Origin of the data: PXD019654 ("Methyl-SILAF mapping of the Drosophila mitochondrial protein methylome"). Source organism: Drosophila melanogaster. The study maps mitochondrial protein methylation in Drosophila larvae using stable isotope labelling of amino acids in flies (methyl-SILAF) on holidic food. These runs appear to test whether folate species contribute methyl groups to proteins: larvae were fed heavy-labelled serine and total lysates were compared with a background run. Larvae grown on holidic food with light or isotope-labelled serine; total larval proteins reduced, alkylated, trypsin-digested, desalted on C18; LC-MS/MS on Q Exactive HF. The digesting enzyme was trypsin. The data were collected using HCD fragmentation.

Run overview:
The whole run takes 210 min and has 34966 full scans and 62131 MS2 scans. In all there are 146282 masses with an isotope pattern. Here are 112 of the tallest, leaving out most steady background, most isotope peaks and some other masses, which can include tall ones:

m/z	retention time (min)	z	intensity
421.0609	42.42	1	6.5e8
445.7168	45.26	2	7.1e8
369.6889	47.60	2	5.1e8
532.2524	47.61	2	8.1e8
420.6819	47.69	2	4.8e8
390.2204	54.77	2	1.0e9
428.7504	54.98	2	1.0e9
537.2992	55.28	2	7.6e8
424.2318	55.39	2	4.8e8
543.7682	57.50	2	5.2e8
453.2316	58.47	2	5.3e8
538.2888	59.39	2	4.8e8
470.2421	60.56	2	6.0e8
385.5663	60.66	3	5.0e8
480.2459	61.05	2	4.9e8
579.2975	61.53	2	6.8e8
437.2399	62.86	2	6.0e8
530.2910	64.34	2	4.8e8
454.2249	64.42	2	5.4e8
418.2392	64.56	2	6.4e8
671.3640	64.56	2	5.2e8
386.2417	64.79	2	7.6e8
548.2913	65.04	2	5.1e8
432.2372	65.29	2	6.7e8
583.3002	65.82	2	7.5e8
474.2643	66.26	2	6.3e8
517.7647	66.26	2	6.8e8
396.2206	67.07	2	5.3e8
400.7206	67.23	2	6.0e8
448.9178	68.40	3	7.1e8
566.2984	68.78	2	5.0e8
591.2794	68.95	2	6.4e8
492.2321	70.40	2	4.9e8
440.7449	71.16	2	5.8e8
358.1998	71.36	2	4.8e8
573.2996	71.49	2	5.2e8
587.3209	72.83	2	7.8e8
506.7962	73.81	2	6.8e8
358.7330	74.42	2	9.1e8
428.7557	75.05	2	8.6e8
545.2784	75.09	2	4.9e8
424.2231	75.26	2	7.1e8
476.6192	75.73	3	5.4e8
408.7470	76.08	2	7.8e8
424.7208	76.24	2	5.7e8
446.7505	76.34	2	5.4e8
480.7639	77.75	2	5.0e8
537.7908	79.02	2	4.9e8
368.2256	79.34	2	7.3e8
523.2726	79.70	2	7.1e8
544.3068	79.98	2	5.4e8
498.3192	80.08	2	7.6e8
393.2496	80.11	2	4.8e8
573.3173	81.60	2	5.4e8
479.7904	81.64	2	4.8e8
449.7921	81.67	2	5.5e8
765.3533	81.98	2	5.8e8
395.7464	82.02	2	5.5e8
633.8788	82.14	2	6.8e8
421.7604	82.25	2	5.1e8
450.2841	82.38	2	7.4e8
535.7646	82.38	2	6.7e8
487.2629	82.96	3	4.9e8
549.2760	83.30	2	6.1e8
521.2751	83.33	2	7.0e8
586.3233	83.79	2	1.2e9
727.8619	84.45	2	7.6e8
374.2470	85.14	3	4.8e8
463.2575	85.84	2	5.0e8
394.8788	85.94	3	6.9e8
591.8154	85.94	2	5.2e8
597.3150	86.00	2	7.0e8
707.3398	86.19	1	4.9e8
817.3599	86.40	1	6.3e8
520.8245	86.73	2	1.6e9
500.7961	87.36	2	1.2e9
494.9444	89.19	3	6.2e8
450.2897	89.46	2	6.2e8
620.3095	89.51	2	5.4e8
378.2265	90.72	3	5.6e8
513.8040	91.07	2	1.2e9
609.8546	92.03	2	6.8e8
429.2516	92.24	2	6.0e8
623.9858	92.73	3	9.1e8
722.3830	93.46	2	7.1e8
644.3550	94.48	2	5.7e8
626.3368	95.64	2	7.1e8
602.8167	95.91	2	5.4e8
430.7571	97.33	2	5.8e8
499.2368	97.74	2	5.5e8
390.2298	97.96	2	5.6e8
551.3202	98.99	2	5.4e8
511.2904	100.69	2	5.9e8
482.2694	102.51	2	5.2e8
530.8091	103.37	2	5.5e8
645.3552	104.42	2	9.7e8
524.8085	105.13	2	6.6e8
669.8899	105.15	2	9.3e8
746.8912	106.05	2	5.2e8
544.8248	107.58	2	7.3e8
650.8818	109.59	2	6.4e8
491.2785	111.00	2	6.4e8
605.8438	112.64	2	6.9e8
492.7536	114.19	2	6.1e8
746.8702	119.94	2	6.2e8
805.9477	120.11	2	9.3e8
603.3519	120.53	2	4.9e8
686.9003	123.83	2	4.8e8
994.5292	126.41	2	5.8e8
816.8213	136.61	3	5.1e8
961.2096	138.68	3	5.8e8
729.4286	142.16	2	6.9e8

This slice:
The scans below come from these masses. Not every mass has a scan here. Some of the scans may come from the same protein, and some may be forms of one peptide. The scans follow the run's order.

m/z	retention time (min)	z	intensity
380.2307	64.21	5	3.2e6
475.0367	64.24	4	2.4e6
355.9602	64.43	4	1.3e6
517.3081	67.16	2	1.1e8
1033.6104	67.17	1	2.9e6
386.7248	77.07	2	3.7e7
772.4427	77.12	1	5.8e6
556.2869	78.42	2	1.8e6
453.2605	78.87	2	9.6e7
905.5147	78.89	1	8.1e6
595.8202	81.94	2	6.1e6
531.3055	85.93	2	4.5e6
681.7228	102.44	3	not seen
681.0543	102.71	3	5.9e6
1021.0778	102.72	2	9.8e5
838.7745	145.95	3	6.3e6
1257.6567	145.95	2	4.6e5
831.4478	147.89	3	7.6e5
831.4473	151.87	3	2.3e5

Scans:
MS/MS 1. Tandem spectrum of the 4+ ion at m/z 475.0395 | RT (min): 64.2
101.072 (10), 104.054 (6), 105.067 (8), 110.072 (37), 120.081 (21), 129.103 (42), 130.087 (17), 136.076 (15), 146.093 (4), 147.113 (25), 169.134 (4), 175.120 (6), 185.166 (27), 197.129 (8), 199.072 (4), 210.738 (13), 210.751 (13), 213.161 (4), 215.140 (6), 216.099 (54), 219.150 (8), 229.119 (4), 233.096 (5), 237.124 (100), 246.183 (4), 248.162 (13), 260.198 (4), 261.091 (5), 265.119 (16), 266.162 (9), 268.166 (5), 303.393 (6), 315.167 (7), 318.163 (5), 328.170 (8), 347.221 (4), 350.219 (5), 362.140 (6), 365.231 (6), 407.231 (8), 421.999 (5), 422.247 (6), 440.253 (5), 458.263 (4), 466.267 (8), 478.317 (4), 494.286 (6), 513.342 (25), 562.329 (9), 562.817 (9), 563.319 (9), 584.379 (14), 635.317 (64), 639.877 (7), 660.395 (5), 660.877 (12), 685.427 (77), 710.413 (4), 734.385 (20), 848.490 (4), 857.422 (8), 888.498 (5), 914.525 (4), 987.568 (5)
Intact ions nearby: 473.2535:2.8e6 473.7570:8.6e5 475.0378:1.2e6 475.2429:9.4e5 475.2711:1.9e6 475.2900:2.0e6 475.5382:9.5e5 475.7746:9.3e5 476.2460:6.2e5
Sequences that fit:
1. VIHKVPVHVERPVPYK, 99%
Peak identities:
* 110.07 = imm(H)
* 129.10 = y1-H2O
* 130.09 = y1-NH3
* 136.08 = imm(Y)
* 147.11 = y1
* 185.17 = a2
* 213.16 = b2
* 350.22 = b3
* 365.23 = int(HKV)
* 407.23 = y3
* 422.00 = y14⁴⁺
* 422.25 = y14⁴⁺ 13C
* 478.32 = b4
* 494.29 = y8²⁺
* 562.33 = y14³⁺
* 562.82 = y9²⁺
* 563.32 = y9²⁺ 13C
* 660.88 = y11²⁺
* 710.41 = y12²⁺
* 888.50 = y7
* 987.57 = y8
Probable second peptide in the scan: TYTAPAVVK, charge 2, m/z 475.27; its peaks: y2 246.18, b2 265.12, y5 513.34, y6 584.38, y7 685.43, y8 848.49

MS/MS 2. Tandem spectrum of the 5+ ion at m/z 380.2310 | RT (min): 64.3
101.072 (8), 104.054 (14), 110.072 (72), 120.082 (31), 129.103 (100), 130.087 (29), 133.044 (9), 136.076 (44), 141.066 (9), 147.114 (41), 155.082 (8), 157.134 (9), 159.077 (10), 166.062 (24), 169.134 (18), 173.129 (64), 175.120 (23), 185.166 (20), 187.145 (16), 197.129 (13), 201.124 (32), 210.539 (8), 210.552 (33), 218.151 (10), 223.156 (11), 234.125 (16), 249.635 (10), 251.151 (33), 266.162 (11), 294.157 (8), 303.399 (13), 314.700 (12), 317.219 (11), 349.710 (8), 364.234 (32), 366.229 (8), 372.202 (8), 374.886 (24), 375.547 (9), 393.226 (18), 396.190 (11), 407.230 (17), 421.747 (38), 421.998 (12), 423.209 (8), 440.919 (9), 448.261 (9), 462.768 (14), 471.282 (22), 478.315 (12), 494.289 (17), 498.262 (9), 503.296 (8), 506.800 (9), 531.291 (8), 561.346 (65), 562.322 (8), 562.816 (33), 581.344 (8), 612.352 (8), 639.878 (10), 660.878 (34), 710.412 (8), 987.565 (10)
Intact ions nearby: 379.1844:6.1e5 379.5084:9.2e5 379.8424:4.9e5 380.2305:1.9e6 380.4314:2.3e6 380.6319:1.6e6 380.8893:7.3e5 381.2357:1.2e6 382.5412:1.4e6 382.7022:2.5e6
Same neutral mass as scan 1, at another charge and at about the same time. The peaks in common include scan 1's y1, y3, y8, y8²⁺, y9²⁺, y11²⁺, y12²⁺ and y14³⁺.
Sequences that fit:
1. VIHKVPVHVERPVPYK, 99%
Peak identities:
* 110.07 = imm(H)
* 129.10 = y1-H2O
* 130.09 = y1-NH3
* 136.08 = imm(Y)
* 147.11 = y1
* 185.17 = a2
* 375.55 = y9³⁺
* 407.23 = y3
* 440.92 = y11³⁺
* 478.32 = b4
* 494.29 = y8²⁺
* 562.32 = y14³⁺
* 562.82 = y9²⁺
* 612.35 = y10²⁺
* 660.88 = y11²⁺
* 710.41 = y12²⁺
* 987.57 = y8

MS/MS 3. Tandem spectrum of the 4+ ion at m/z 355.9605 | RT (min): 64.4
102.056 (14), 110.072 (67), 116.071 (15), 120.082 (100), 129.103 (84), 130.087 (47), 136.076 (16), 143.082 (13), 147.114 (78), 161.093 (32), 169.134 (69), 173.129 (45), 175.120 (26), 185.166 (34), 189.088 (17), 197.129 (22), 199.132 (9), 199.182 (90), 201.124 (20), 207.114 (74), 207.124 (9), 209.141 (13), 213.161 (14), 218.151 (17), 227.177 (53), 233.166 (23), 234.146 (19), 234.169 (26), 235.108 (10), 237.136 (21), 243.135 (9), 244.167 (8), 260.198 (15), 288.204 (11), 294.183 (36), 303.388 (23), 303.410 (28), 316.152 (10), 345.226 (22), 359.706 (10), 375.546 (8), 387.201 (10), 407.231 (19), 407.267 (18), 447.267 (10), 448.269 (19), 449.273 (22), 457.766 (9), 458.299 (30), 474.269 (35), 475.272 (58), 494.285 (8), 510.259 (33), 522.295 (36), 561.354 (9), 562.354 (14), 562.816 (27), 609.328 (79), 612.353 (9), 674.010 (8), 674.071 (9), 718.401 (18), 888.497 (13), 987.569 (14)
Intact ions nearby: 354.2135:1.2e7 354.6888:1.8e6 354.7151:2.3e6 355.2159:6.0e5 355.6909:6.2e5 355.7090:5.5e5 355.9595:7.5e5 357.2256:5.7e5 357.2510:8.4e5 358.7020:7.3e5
Sequences that fit:
1. VPVHVERPVPYK at M+1, 99%
Peak identities:
* 102.06 = imm(E)
* 110.07 = imm(H)
* 129.10 = y1-H2O
* 130.09 = y1-NH3
* 136.08 = imm(Y)
* 147.11 = y1
* 169.13 = a2
* 197.13 = b2
* 294.18 = int(PVP)
* 375.55 = y9³⁺
* 407.23 = y3
* 457.77 = b8²⁺
* 494.29 = y8²⁺
* 562.82 = y9²⁺
* 612.35 = y10²⁺
* 718.40 = int(PVHVER)
* 888.50 = y7
* 987.57 = y8

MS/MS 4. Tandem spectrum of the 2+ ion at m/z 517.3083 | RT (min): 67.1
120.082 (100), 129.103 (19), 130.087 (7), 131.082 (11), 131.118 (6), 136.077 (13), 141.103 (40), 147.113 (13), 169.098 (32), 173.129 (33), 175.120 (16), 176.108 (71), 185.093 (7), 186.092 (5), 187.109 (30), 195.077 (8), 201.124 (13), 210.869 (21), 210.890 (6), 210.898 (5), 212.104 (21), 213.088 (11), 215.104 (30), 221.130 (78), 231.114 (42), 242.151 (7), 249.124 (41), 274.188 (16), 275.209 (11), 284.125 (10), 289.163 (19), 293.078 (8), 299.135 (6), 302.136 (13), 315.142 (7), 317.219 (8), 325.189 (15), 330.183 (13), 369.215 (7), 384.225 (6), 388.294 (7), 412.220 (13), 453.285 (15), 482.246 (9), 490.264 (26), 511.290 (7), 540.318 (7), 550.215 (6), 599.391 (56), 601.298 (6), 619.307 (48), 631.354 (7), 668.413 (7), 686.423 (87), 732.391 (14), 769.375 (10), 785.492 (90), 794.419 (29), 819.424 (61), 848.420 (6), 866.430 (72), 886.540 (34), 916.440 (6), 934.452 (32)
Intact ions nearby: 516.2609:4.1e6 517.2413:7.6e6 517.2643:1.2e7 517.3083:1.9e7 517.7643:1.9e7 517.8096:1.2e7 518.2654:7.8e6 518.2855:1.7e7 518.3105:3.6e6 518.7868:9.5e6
Sequences that fit:
1. FTVSPNLKK, 99%
Peak identities:
* 120.08 = imm(F)
* 129.10 = y1-H2O
* 130.09 = y1-NH3
* 147.11 = y1
* 221.13 = a2
* 231.11 = b2-H2O
* 249.12 = b2
* 275.21 = y2
* 299.14 = int(SPN)
* 325.19 = int(PNL)
* 330.18 = b3-H2O
* 388.29 = y3
* 412.22 = int(SPNL)
* 453.29 = int(PNLK)
* 599.39 = y5
* 668.41 = y6-H2O
* 686.42 = y6
* 785.49 = y7
* 886.54 = y8
Probable second peptide in the scan: VDSLESEVR, charge 2, m/z 517.26; its peaks: y1 175.12, b2 215.10, y2 274.19, b3 302.14, y4 490.26, y5 619.31, y6 732.39, y7 819.42, y8 934.45

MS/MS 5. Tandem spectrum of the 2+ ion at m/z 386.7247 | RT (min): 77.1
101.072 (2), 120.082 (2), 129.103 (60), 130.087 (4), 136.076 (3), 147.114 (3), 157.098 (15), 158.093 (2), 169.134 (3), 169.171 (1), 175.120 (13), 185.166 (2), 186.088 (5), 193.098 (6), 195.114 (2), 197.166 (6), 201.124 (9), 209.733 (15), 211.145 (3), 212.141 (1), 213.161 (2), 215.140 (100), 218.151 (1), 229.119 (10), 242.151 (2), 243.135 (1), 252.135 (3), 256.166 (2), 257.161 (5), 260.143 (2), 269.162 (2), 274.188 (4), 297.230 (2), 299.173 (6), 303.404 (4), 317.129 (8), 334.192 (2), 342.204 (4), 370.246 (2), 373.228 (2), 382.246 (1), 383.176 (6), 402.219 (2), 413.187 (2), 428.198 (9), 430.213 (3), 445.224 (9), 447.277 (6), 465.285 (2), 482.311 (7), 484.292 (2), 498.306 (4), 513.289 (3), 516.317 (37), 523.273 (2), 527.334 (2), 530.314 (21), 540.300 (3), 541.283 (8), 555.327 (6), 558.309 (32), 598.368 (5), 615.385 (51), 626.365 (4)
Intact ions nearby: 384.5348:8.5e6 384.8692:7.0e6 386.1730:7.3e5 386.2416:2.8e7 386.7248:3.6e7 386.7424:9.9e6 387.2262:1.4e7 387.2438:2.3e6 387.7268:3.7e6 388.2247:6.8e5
Sequences that fit:
1. KMGQIPV, 85%
Peak identities:
* 101.07 = imm(Q)
* 215.14 = y2
* 260.14 = b2
* 299.17 = int(GQI)
* 317.13 = int(MGQ)
* 428.20 = b4-NH3
* 430.21 = int(MGQI)
* 445.22 = b4
* 530.31 = a5
* 540.30 = b5-H2O
* 541.28 = b5-NH3
* 558.31 = b5

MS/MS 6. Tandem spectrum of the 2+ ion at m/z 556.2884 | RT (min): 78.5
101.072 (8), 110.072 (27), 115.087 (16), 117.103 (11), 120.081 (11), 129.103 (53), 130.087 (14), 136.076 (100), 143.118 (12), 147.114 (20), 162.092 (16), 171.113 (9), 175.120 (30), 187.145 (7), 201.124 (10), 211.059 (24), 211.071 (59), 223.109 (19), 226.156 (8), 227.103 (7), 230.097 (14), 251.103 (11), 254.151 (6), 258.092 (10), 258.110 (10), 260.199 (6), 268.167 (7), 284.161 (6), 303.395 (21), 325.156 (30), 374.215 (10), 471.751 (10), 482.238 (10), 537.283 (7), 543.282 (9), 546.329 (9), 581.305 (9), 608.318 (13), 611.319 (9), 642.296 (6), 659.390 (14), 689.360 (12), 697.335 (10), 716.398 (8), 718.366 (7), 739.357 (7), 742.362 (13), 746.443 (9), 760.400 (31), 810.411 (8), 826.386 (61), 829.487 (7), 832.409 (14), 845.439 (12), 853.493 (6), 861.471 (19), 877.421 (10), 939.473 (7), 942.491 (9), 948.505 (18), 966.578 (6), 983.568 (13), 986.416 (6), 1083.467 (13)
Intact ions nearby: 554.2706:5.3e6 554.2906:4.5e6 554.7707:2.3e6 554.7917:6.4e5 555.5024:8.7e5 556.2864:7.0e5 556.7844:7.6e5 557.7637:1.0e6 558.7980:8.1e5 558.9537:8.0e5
Sequences that fit:
1. YSDSISQALK, 99%
Peak identities:
* 101.07 = imm(Q)
* 129.10 = y1-H2O
* 130.09 = y1-NH3
* 136.08 = imm(Y)
* 147.11 = y1
* 223.11 = a2
* 251.10 = b2
* 260.20 = y2
* 546.33 = y5
* 746.44 = y7
* 861.47 = y8
* 948.51 = y9

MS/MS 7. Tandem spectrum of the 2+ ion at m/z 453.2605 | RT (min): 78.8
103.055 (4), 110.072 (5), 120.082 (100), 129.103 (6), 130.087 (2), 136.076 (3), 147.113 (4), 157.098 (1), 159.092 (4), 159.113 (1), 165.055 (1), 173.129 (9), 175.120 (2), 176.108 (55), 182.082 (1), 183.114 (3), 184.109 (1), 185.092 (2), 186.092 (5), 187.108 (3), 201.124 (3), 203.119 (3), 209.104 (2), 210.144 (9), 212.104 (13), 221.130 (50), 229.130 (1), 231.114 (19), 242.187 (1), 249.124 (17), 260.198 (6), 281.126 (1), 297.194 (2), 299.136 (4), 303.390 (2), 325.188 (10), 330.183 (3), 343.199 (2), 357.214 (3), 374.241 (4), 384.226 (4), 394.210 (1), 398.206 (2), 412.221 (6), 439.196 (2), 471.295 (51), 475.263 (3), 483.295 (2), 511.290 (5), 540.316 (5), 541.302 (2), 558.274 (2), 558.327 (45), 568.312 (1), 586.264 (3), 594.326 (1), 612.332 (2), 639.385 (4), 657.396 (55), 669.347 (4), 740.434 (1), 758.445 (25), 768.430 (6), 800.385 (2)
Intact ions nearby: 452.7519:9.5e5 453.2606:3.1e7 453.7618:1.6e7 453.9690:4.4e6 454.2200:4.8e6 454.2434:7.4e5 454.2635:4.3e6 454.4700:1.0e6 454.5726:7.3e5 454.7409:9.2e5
Relative to scan 4, this peptide measures about 128.10 Da lighter. Recurring here: scan 4's b2 and y1. Moved by the same mass: scan 4's y3 to 260.20 (y2 here), y5 to 471.30 (y4 here), y6 to 558.33 (y5 here), y7 to 657.40 (y6 here), y8 to 758.45 (y7 here).
Sequences that fit:
1. FTVSPNLK, 99%
Peak identities:
* 120.08 = imm(F)
* 129.10 = y1-H2O
* 130.09 = y1-NH3
* 147.11 = y1
* 157.10 = int(SP-CO)
* 159.11 = int(VS-CO)
* 173.13 = int(TV-CO)
* 183.11 = int(TV-H2O)
* 184.11 = int(PN-CO)
* 185.09 = int(SP)
* 187.11 = int(VS)
* 201.12 = int(TV)
* 212.10 = int(PN)
* 221.13 = a2
* 231.11 = b2-H2O
* 242.19 = y2-H2O
* 249.12 = b2
* 260.20 = y2
* 281.13 = int(SPN-H2O)
* 299.14 = int(SPN)
* 325.19 = int(PNL)
* 330.18 = b3-H2O
* 357.21 = y3-NH3
* 374.24 = y3
* 398.21 = int(VSPN)
* 412.22 = int(SPNL)
* 471.30 = y4
* 540.32 = y5-H2O
* 541.30 = y5-NH3
* 558.33 = y5
* 639.39 = y6-H2O
* 657.40 = y6
* 740.43 = y7-H2O
* 758.45 = y7
Probable second peptide in the scan: HATEFLANEMGHSVNR, charge 4, m/z 453.97; its peaks: y1 175.12, b2 209.10, b4 439.20, y4 475.26, b5 586.26, y6 669.35, y7 800.39

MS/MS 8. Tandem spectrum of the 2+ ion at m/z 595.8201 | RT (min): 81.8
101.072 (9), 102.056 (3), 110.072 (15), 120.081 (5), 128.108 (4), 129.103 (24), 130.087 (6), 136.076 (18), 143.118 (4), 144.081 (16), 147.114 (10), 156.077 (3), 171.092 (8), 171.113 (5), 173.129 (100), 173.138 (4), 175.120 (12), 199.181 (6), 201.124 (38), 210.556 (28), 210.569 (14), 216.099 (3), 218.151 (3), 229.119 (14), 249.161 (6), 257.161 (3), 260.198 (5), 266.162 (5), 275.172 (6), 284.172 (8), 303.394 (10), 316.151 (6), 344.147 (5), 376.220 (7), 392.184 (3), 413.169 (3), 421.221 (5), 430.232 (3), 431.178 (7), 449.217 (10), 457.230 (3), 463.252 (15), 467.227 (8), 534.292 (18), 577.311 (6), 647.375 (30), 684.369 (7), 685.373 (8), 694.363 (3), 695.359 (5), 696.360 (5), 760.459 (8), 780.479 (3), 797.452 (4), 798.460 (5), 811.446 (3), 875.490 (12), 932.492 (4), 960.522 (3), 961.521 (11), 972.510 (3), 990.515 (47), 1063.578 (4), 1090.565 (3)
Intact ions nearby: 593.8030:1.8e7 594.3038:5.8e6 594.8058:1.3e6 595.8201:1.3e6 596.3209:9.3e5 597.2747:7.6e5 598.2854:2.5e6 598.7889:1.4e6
Sequences that fit:
1. TVDDIIASTGAK, 99%
Peak identities:
* 129.10 = y1-H2O
* 130.09 = y1-NH3
* 147.11 = y1
* 173.13 = a2
* 201.12 = b2
* 218.15 = y2
* 229.12 = int(DI)
* 257.16 = y3-H2O
* 275.17 = y3
* 316.15 = b3
* 344.15 = int(DDI)
* 376.22 = y4
* 413.17 = b4-H2O
* 431.18 = b4
* 457.23 = int(DDII)
* 463.25 = y5
* 534.29 = y6
* 647.38 = y7
* 760.46 = y8
* 875.49 = y9
* 972.51 = y10-H2O
* 990.52 = y10

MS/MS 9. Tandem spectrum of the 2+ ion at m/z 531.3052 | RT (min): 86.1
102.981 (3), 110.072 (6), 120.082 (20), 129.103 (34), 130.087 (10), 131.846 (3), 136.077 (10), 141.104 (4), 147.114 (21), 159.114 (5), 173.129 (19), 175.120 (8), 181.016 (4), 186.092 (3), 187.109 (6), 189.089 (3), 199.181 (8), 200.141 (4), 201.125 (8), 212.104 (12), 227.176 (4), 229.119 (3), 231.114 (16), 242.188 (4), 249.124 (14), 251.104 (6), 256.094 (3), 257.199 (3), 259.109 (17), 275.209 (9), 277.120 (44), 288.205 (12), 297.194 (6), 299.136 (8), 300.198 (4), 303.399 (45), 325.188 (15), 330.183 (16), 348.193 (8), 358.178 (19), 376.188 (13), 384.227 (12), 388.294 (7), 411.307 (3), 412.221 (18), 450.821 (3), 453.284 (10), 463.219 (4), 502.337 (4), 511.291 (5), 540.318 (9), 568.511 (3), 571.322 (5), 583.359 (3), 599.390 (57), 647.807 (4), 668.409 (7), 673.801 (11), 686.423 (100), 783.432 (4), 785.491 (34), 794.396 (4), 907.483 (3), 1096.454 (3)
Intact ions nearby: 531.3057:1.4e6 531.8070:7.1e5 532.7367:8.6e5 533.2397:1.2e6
Relative to scan 4, the neutral mass is about 27.99 Da heavier. The peaks in common include scan 4's y1, y2, y3, y5, y6 and y7. Shifted by that mass: scan 4's b2 to 277.12.
Sequences that fit:
1. (+27.99)-FTVSPNLKK, 85%
Peak identities:
* 120.08 = imm(F)
* 129.10 = y1-H2O
* 130.09 = y1-NH3
* 147.11 = y1
* 159.11 = int(VS-CO)
* 173.13 = int(TV-CO)
* 187.11 = int(VS)
* 201.13 = int(TV)
* 212.10 = int(PN)
* 242.19 = int(LK)
* 249.12 = a2
* 257.20 = y2-H2O
* 259.11 = b2-H2O
* 275.21 = y2
* 277.12 = b2
* 299.14 = int(SPN)
* 300.20 = y5²⁺
* 325.19 = int(PNL)
* 348.19 = a3
* 358.18 = b3-H2O
* 376.19 = b3
* 388.29 = y3
* 412.22 = int(SPNL)
* 453.28 = int(PNLK)
* 463.22 = b4
* 502.34 = y4
* 599.39 = y5
* 668.41 = y6-H2O
* 686.42 = y6
* 785.49 = y7

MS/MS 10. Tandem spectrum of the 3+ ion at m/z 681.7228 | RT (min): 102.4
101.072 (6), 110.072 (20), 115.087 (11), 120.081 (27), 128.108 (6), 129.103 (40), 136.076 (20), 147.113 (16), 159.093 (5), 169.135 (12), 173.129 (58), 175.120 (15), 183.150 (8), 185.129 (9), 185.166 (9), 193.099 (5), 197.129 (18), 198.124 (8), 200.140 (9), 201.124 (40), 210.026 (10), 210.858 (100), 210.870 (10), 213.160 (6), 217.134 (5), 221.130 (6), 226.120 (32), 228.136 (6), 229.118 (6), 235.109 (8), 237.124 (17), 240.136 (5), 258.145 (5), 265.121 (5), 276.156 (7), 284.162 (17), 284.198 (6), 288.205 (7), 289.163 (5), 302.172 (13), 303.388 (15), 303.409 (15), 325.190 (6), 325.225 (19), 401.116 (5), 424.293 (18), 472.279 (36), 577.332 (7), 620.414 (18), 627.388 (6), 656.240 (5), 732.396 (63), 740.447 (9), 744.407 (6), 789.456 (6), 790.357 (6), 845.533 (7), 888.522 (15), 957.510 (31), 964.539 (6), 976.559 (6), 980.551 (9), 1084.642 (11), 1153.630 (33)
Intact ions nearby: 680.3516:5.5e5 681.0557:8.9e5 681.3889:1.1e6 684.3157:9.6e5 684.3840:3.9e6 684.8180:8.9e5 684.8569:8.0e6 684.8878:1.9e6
Sequences that fit:
1. TVTYPVKVPVPQPYPVEK at M+2, 99%
Peak identities:
* 101.07 = imm(Q)
* 129.10 = y1-H2O
* 136.08 = imm(Y)
* 147.11 = y1
* 173.13 = a2
* 201.12 = b2
* 258.15 = y2-H2O
* 276.16 = y2
* 284.16 = b3-H2O
* 302.17 = b3
* 325.19 = int(VPQ)
* 325.23 = int(PVK)
* 424.29 = int(PVKV)
* 472.28 = y4
* 620.41 = int(PVKVPV)
* 732.40 = y6
* 789.46 = b7
* 888.52 = b8
* 957.51 = y8
* 1084.64 = b10
* 1153.63 = y10

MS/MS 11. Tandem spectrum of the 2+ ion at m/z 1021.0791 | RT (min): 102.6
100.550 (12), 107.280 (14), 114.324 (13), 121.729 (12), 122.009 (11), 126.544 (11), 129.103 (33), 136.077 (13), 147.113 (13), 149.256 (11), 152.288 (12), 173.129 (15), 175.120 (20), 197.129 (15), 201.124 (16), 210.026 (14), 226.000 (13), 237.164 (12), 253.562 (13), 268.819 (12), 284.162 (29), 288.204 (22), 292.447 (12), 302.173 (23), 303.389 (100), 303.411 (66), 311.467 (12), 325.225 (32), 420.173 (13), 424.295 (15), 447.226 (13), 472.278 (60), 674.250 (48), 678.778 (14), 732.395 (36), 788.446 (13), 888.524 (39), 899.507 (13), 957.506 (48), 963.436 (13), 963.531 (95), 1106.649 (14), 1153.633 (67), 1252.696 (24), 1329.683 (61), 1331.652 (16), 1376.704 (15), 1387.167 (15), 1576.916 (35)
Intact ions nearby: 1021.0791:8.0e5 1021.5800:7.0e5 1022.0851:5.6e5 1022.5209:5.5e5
Sequences that fit:
1. TVTYPVKVPVPQPYPVEK, 99%
Peak identities:
* 129.10 = y1-H2O
* 136.08 = imm(Y)
* 147.11 = y1
* 173.13 = a2
* 201.12 = b2
* 284.16 = b3-H2O
* 302.17 = b3
* 325.23 = int(PVK)
* 424.30 = int(PVKV)
* 447.23 = b4-H2O
* 472.28 = y4
* 732.40 = y6
* 888.52 = b8
* 957.51 = y8
* 1153.63 = y10
* 1252.70 = y11
* 1576.92 = y14

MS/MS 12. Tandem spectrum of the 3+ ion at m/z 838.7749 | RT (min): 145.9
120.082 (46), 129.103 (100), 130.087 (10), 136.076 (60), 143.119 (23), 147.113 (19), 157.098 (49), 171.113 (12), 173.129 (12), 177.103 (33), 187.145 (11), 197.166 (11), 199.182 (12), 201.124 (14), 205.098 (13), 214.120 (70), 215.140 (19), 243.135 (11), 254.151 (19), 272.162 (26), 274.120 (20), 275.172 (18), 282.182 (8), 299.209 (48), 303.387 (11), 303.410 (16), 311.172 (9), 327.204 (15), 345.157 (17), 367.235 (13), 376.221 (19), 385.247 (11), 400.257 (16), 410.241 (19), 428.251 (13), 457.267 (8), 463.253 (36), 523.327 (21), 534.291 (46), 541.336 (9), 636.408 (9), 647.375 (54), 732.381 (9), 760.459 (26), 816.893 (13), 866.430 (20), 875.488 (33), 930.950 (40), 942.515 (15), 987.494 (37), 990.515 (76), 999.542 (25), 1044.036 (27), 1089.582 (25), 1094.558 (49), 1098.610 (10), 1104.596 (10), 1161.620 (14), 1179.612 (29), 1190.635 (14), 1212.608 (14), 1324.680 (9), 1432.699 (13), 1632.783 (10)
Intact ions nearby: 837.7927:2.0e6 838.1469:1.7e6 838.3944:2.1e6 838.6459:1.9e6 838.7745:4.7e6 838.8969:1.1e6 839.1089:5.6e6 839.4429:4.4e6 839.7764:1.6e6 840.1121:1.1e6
Relative to scan 8, this peptide measures about 1323.68 Da heavier. Shared peaks include scan 8's y3, y4, y5, y6, y7, y8, y9 and y10.
Sequences that fit:
1. GVGLTLIEVAEGYTVDDIIASTGAK plus a sodium ion in place of a proton (+21.982 Da), site not determined, 90%
Peak identities:
* 129.10 = a2
* 130.09 = y1-NH3
* 136.08 = imm(Y)
* 143.12 = int(GL-CO)
* 147.11 = y1
* 157.10 = b2
* 171.11 = int(GL)
* 187.15 = int(LT-CO)
* 201.12 = y2-NH3
* 214.12 = b3
* 215.14 = int(LT)
* 243.14 = int(IE)
* 254.15 = int(GLT-H2O)
* 272.16 = int(GLT)
* 275.17 = y3
* 299.21 = a4
* 327.20 = b4
* 376.22 = y4
* 385.25 = int(GLTL)
* 400.26 = a5
* 410.24 = b5-H2O
* 428.25 = b5
* 457.27 = int(TLIE)
* 463.25 = y5
* 523.33 = b6-H2O
* 534.29 = y6
* 541.34 = b6
* 636.41 = b7-H2O
* 647.38 = y7
* 760.46 = y8
* 816.89 = y16²⁺
* 866.43 = y17²⁺
* 875.49 = y9
* 930.95 = y18²⁺
* 987.49 = y19²⁺
* 990.52 = y10
* 1044.04 = y20²⁺
* 1089.58 = y11
* 1094.56 = y21²⁺
* 1104.60 = b11
* 1161.62 = b12
* 1179.61 = y23²⁺
* 1190.64 = y12
* 1324.68 = b13
* 1632.78 = y16

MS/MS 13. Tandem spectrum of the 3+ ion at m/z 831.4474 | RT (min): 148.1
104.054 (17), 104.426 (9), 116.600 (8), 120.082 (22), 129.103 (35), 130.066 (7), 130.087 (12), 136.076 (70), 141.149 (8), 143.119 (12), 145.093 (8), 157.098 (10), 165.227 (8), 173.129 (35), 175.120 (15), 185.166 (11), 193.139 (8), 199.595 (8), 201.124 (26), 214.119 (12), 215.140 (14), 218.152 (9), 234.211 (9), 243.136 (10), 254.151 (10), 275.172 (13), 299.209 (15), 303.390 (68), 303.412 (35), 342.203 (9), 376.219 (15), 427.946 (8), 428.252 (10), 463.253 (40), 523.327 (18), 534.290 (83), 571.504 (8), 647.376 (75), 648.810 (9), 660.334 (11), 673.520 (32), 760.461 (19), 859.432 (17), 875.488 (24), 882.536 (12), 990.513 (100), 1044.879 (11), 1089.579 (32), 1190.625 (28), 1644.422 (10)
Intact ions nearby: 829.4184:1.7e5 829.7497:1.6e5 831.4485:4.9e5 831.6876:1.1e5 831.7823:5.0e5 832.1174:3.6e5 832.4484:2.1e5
Compared with scan 12, this peptide measures about 21.98 Da lighter. Recurring here: that scan's y5, y6, y7, y8, y9, y10, y11 and y12.
Sequences that fit:
1. GVGLTLIEVAEGYTVDDIIASTGAK, 99%
Peak identities:
* 129.10 = a2
* 130.09 = y1-NH3
* 136.08 = imm(Y)
* 157.10 = b2
* 201.12 = y2-NH3
* 214.12 = b3
* 215.14 = int(LT)
* 218.15 = y2
* 243.14 = int(IE)
* 275.17 = y3
* 342.20 = int(IEV)
* 376.22 = y4
* 428.25 = b5
* 463.25 = y5
* 523.33 = b6-H2O
* 534.29 = y6
* 647.38 = y7
* 760.46 = y8
* 875.49 = y9
* 882.54 = b9
* 990.51 = y10
* 1089.58 = y11
* 1190.63 = y12

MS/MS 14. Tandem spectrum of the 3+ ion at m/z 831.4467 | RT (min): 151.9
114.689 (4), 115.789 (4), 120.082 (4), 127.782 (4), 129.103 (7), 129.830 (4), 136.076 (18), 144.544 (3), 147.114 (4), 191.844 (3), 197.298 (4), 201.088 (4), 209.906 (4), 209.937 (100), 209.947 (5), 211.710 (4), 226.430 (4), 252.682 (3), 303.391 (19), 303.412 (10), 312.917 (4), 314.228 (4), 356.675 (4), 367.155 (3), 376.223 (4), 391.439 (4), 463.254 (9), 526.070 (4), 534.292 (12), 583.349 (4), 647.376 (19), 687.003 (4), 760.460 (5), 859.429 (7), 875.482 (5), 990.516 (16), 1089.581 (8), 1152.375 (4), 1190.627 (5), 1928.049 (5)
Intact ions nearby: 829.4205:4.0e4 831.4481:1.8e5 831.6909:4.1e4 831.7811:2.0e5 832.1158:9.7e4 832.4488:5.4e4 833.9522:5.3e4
Same precursor as scan 13, but 4 min later. Shared peaks include scan 13's y5, y6, y7, y8, y9, y10, y11 and y12.
Sequences that fit:
1. GVGLTLIEVAEGYTVDDIIASTGAK, 90%
Peak identities:
* 129.10 = a2
* 136.08 = imm(Y)
* 147.11 = y1
* 376.22 = y4
* 463.25 = y5
* 534.29 = y6
* 647.38 = y7
* 760.46 = y8
* 875.48 = y9
* 990.52 = y10
* 1089.58 = y11
* 1190.63 = y12

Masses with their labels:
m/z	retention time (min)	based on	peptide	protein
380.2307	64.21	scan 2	VIHKVPVHVERPVPYK	Vajk2
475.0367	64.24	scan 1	VIHKVPVHVERPVPYK	Vajk2
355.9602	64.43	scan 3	VPVHVERPVPYK at M+1	Vajk2
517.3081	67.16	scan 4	FTVSPNLKK	Scot
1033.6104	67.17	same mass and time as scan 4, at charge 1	FTVSPNLKK	Scot
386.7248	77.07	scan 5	KMGQIPV	Scot
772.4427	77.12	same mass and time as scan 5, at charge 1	KMGQIPV	Scot
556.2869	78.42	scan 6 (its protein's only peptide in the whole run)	YSDSISQALK	Peroxin-19 (H0RND5) (rests on one peptide)
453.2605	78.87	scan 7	FTVSPNLK	Scot
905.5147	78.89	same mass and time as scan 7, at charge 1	FTVSPNLK	Scot
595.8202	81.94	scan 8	TVDDIIASTGAK	Scot
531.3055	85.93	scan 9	(+27.99)-FTVSPNLKK	Scot
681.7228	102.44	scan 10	TVTYPVKVPVPQPYPVEK at M+2	Vajk2
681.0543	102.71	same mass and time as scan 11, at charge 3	TVTYPVKVPVPQPYPVEK	Vajk2
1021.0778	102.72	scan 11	TVTYPVKVPVPQPYPVEK	Vajk2
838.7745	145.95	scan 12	GVGLTLIEVAEGYTVDDIIASTGAK + a sodium ion in place of a proton (+21.982 Da) (site open)	Scot
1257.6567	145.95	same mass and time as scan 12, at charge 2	GVGLTLIEVAEGYTVDDIIASTGAK plus a sodium ion in place of a proton (+21.982 Da), site not determined	Scot
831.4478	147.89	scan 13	GVGLTLIEVAEGYTVDDIIASTGAK	Scot
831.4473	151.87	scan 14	GVGLTLIEVAEGYTVDDIIASTGAK	Scot

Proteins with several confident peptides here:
- Scans 1, 2, 3, 10 and 11: 3 peptides of RH04334p (Vajk2, Q8SZM2). These scans cover residues 107-124 and 186-201 of its 270 residues.
- Scans 4, 5, 7, 8, 9, 12, 13 and 14: 5 peptides of Succinyl-CoA:3-ketoacid-coenzyme A transferase, mitochondrial (Scot, Q9W058). These scans cover residues 477-516 of its 516 residues.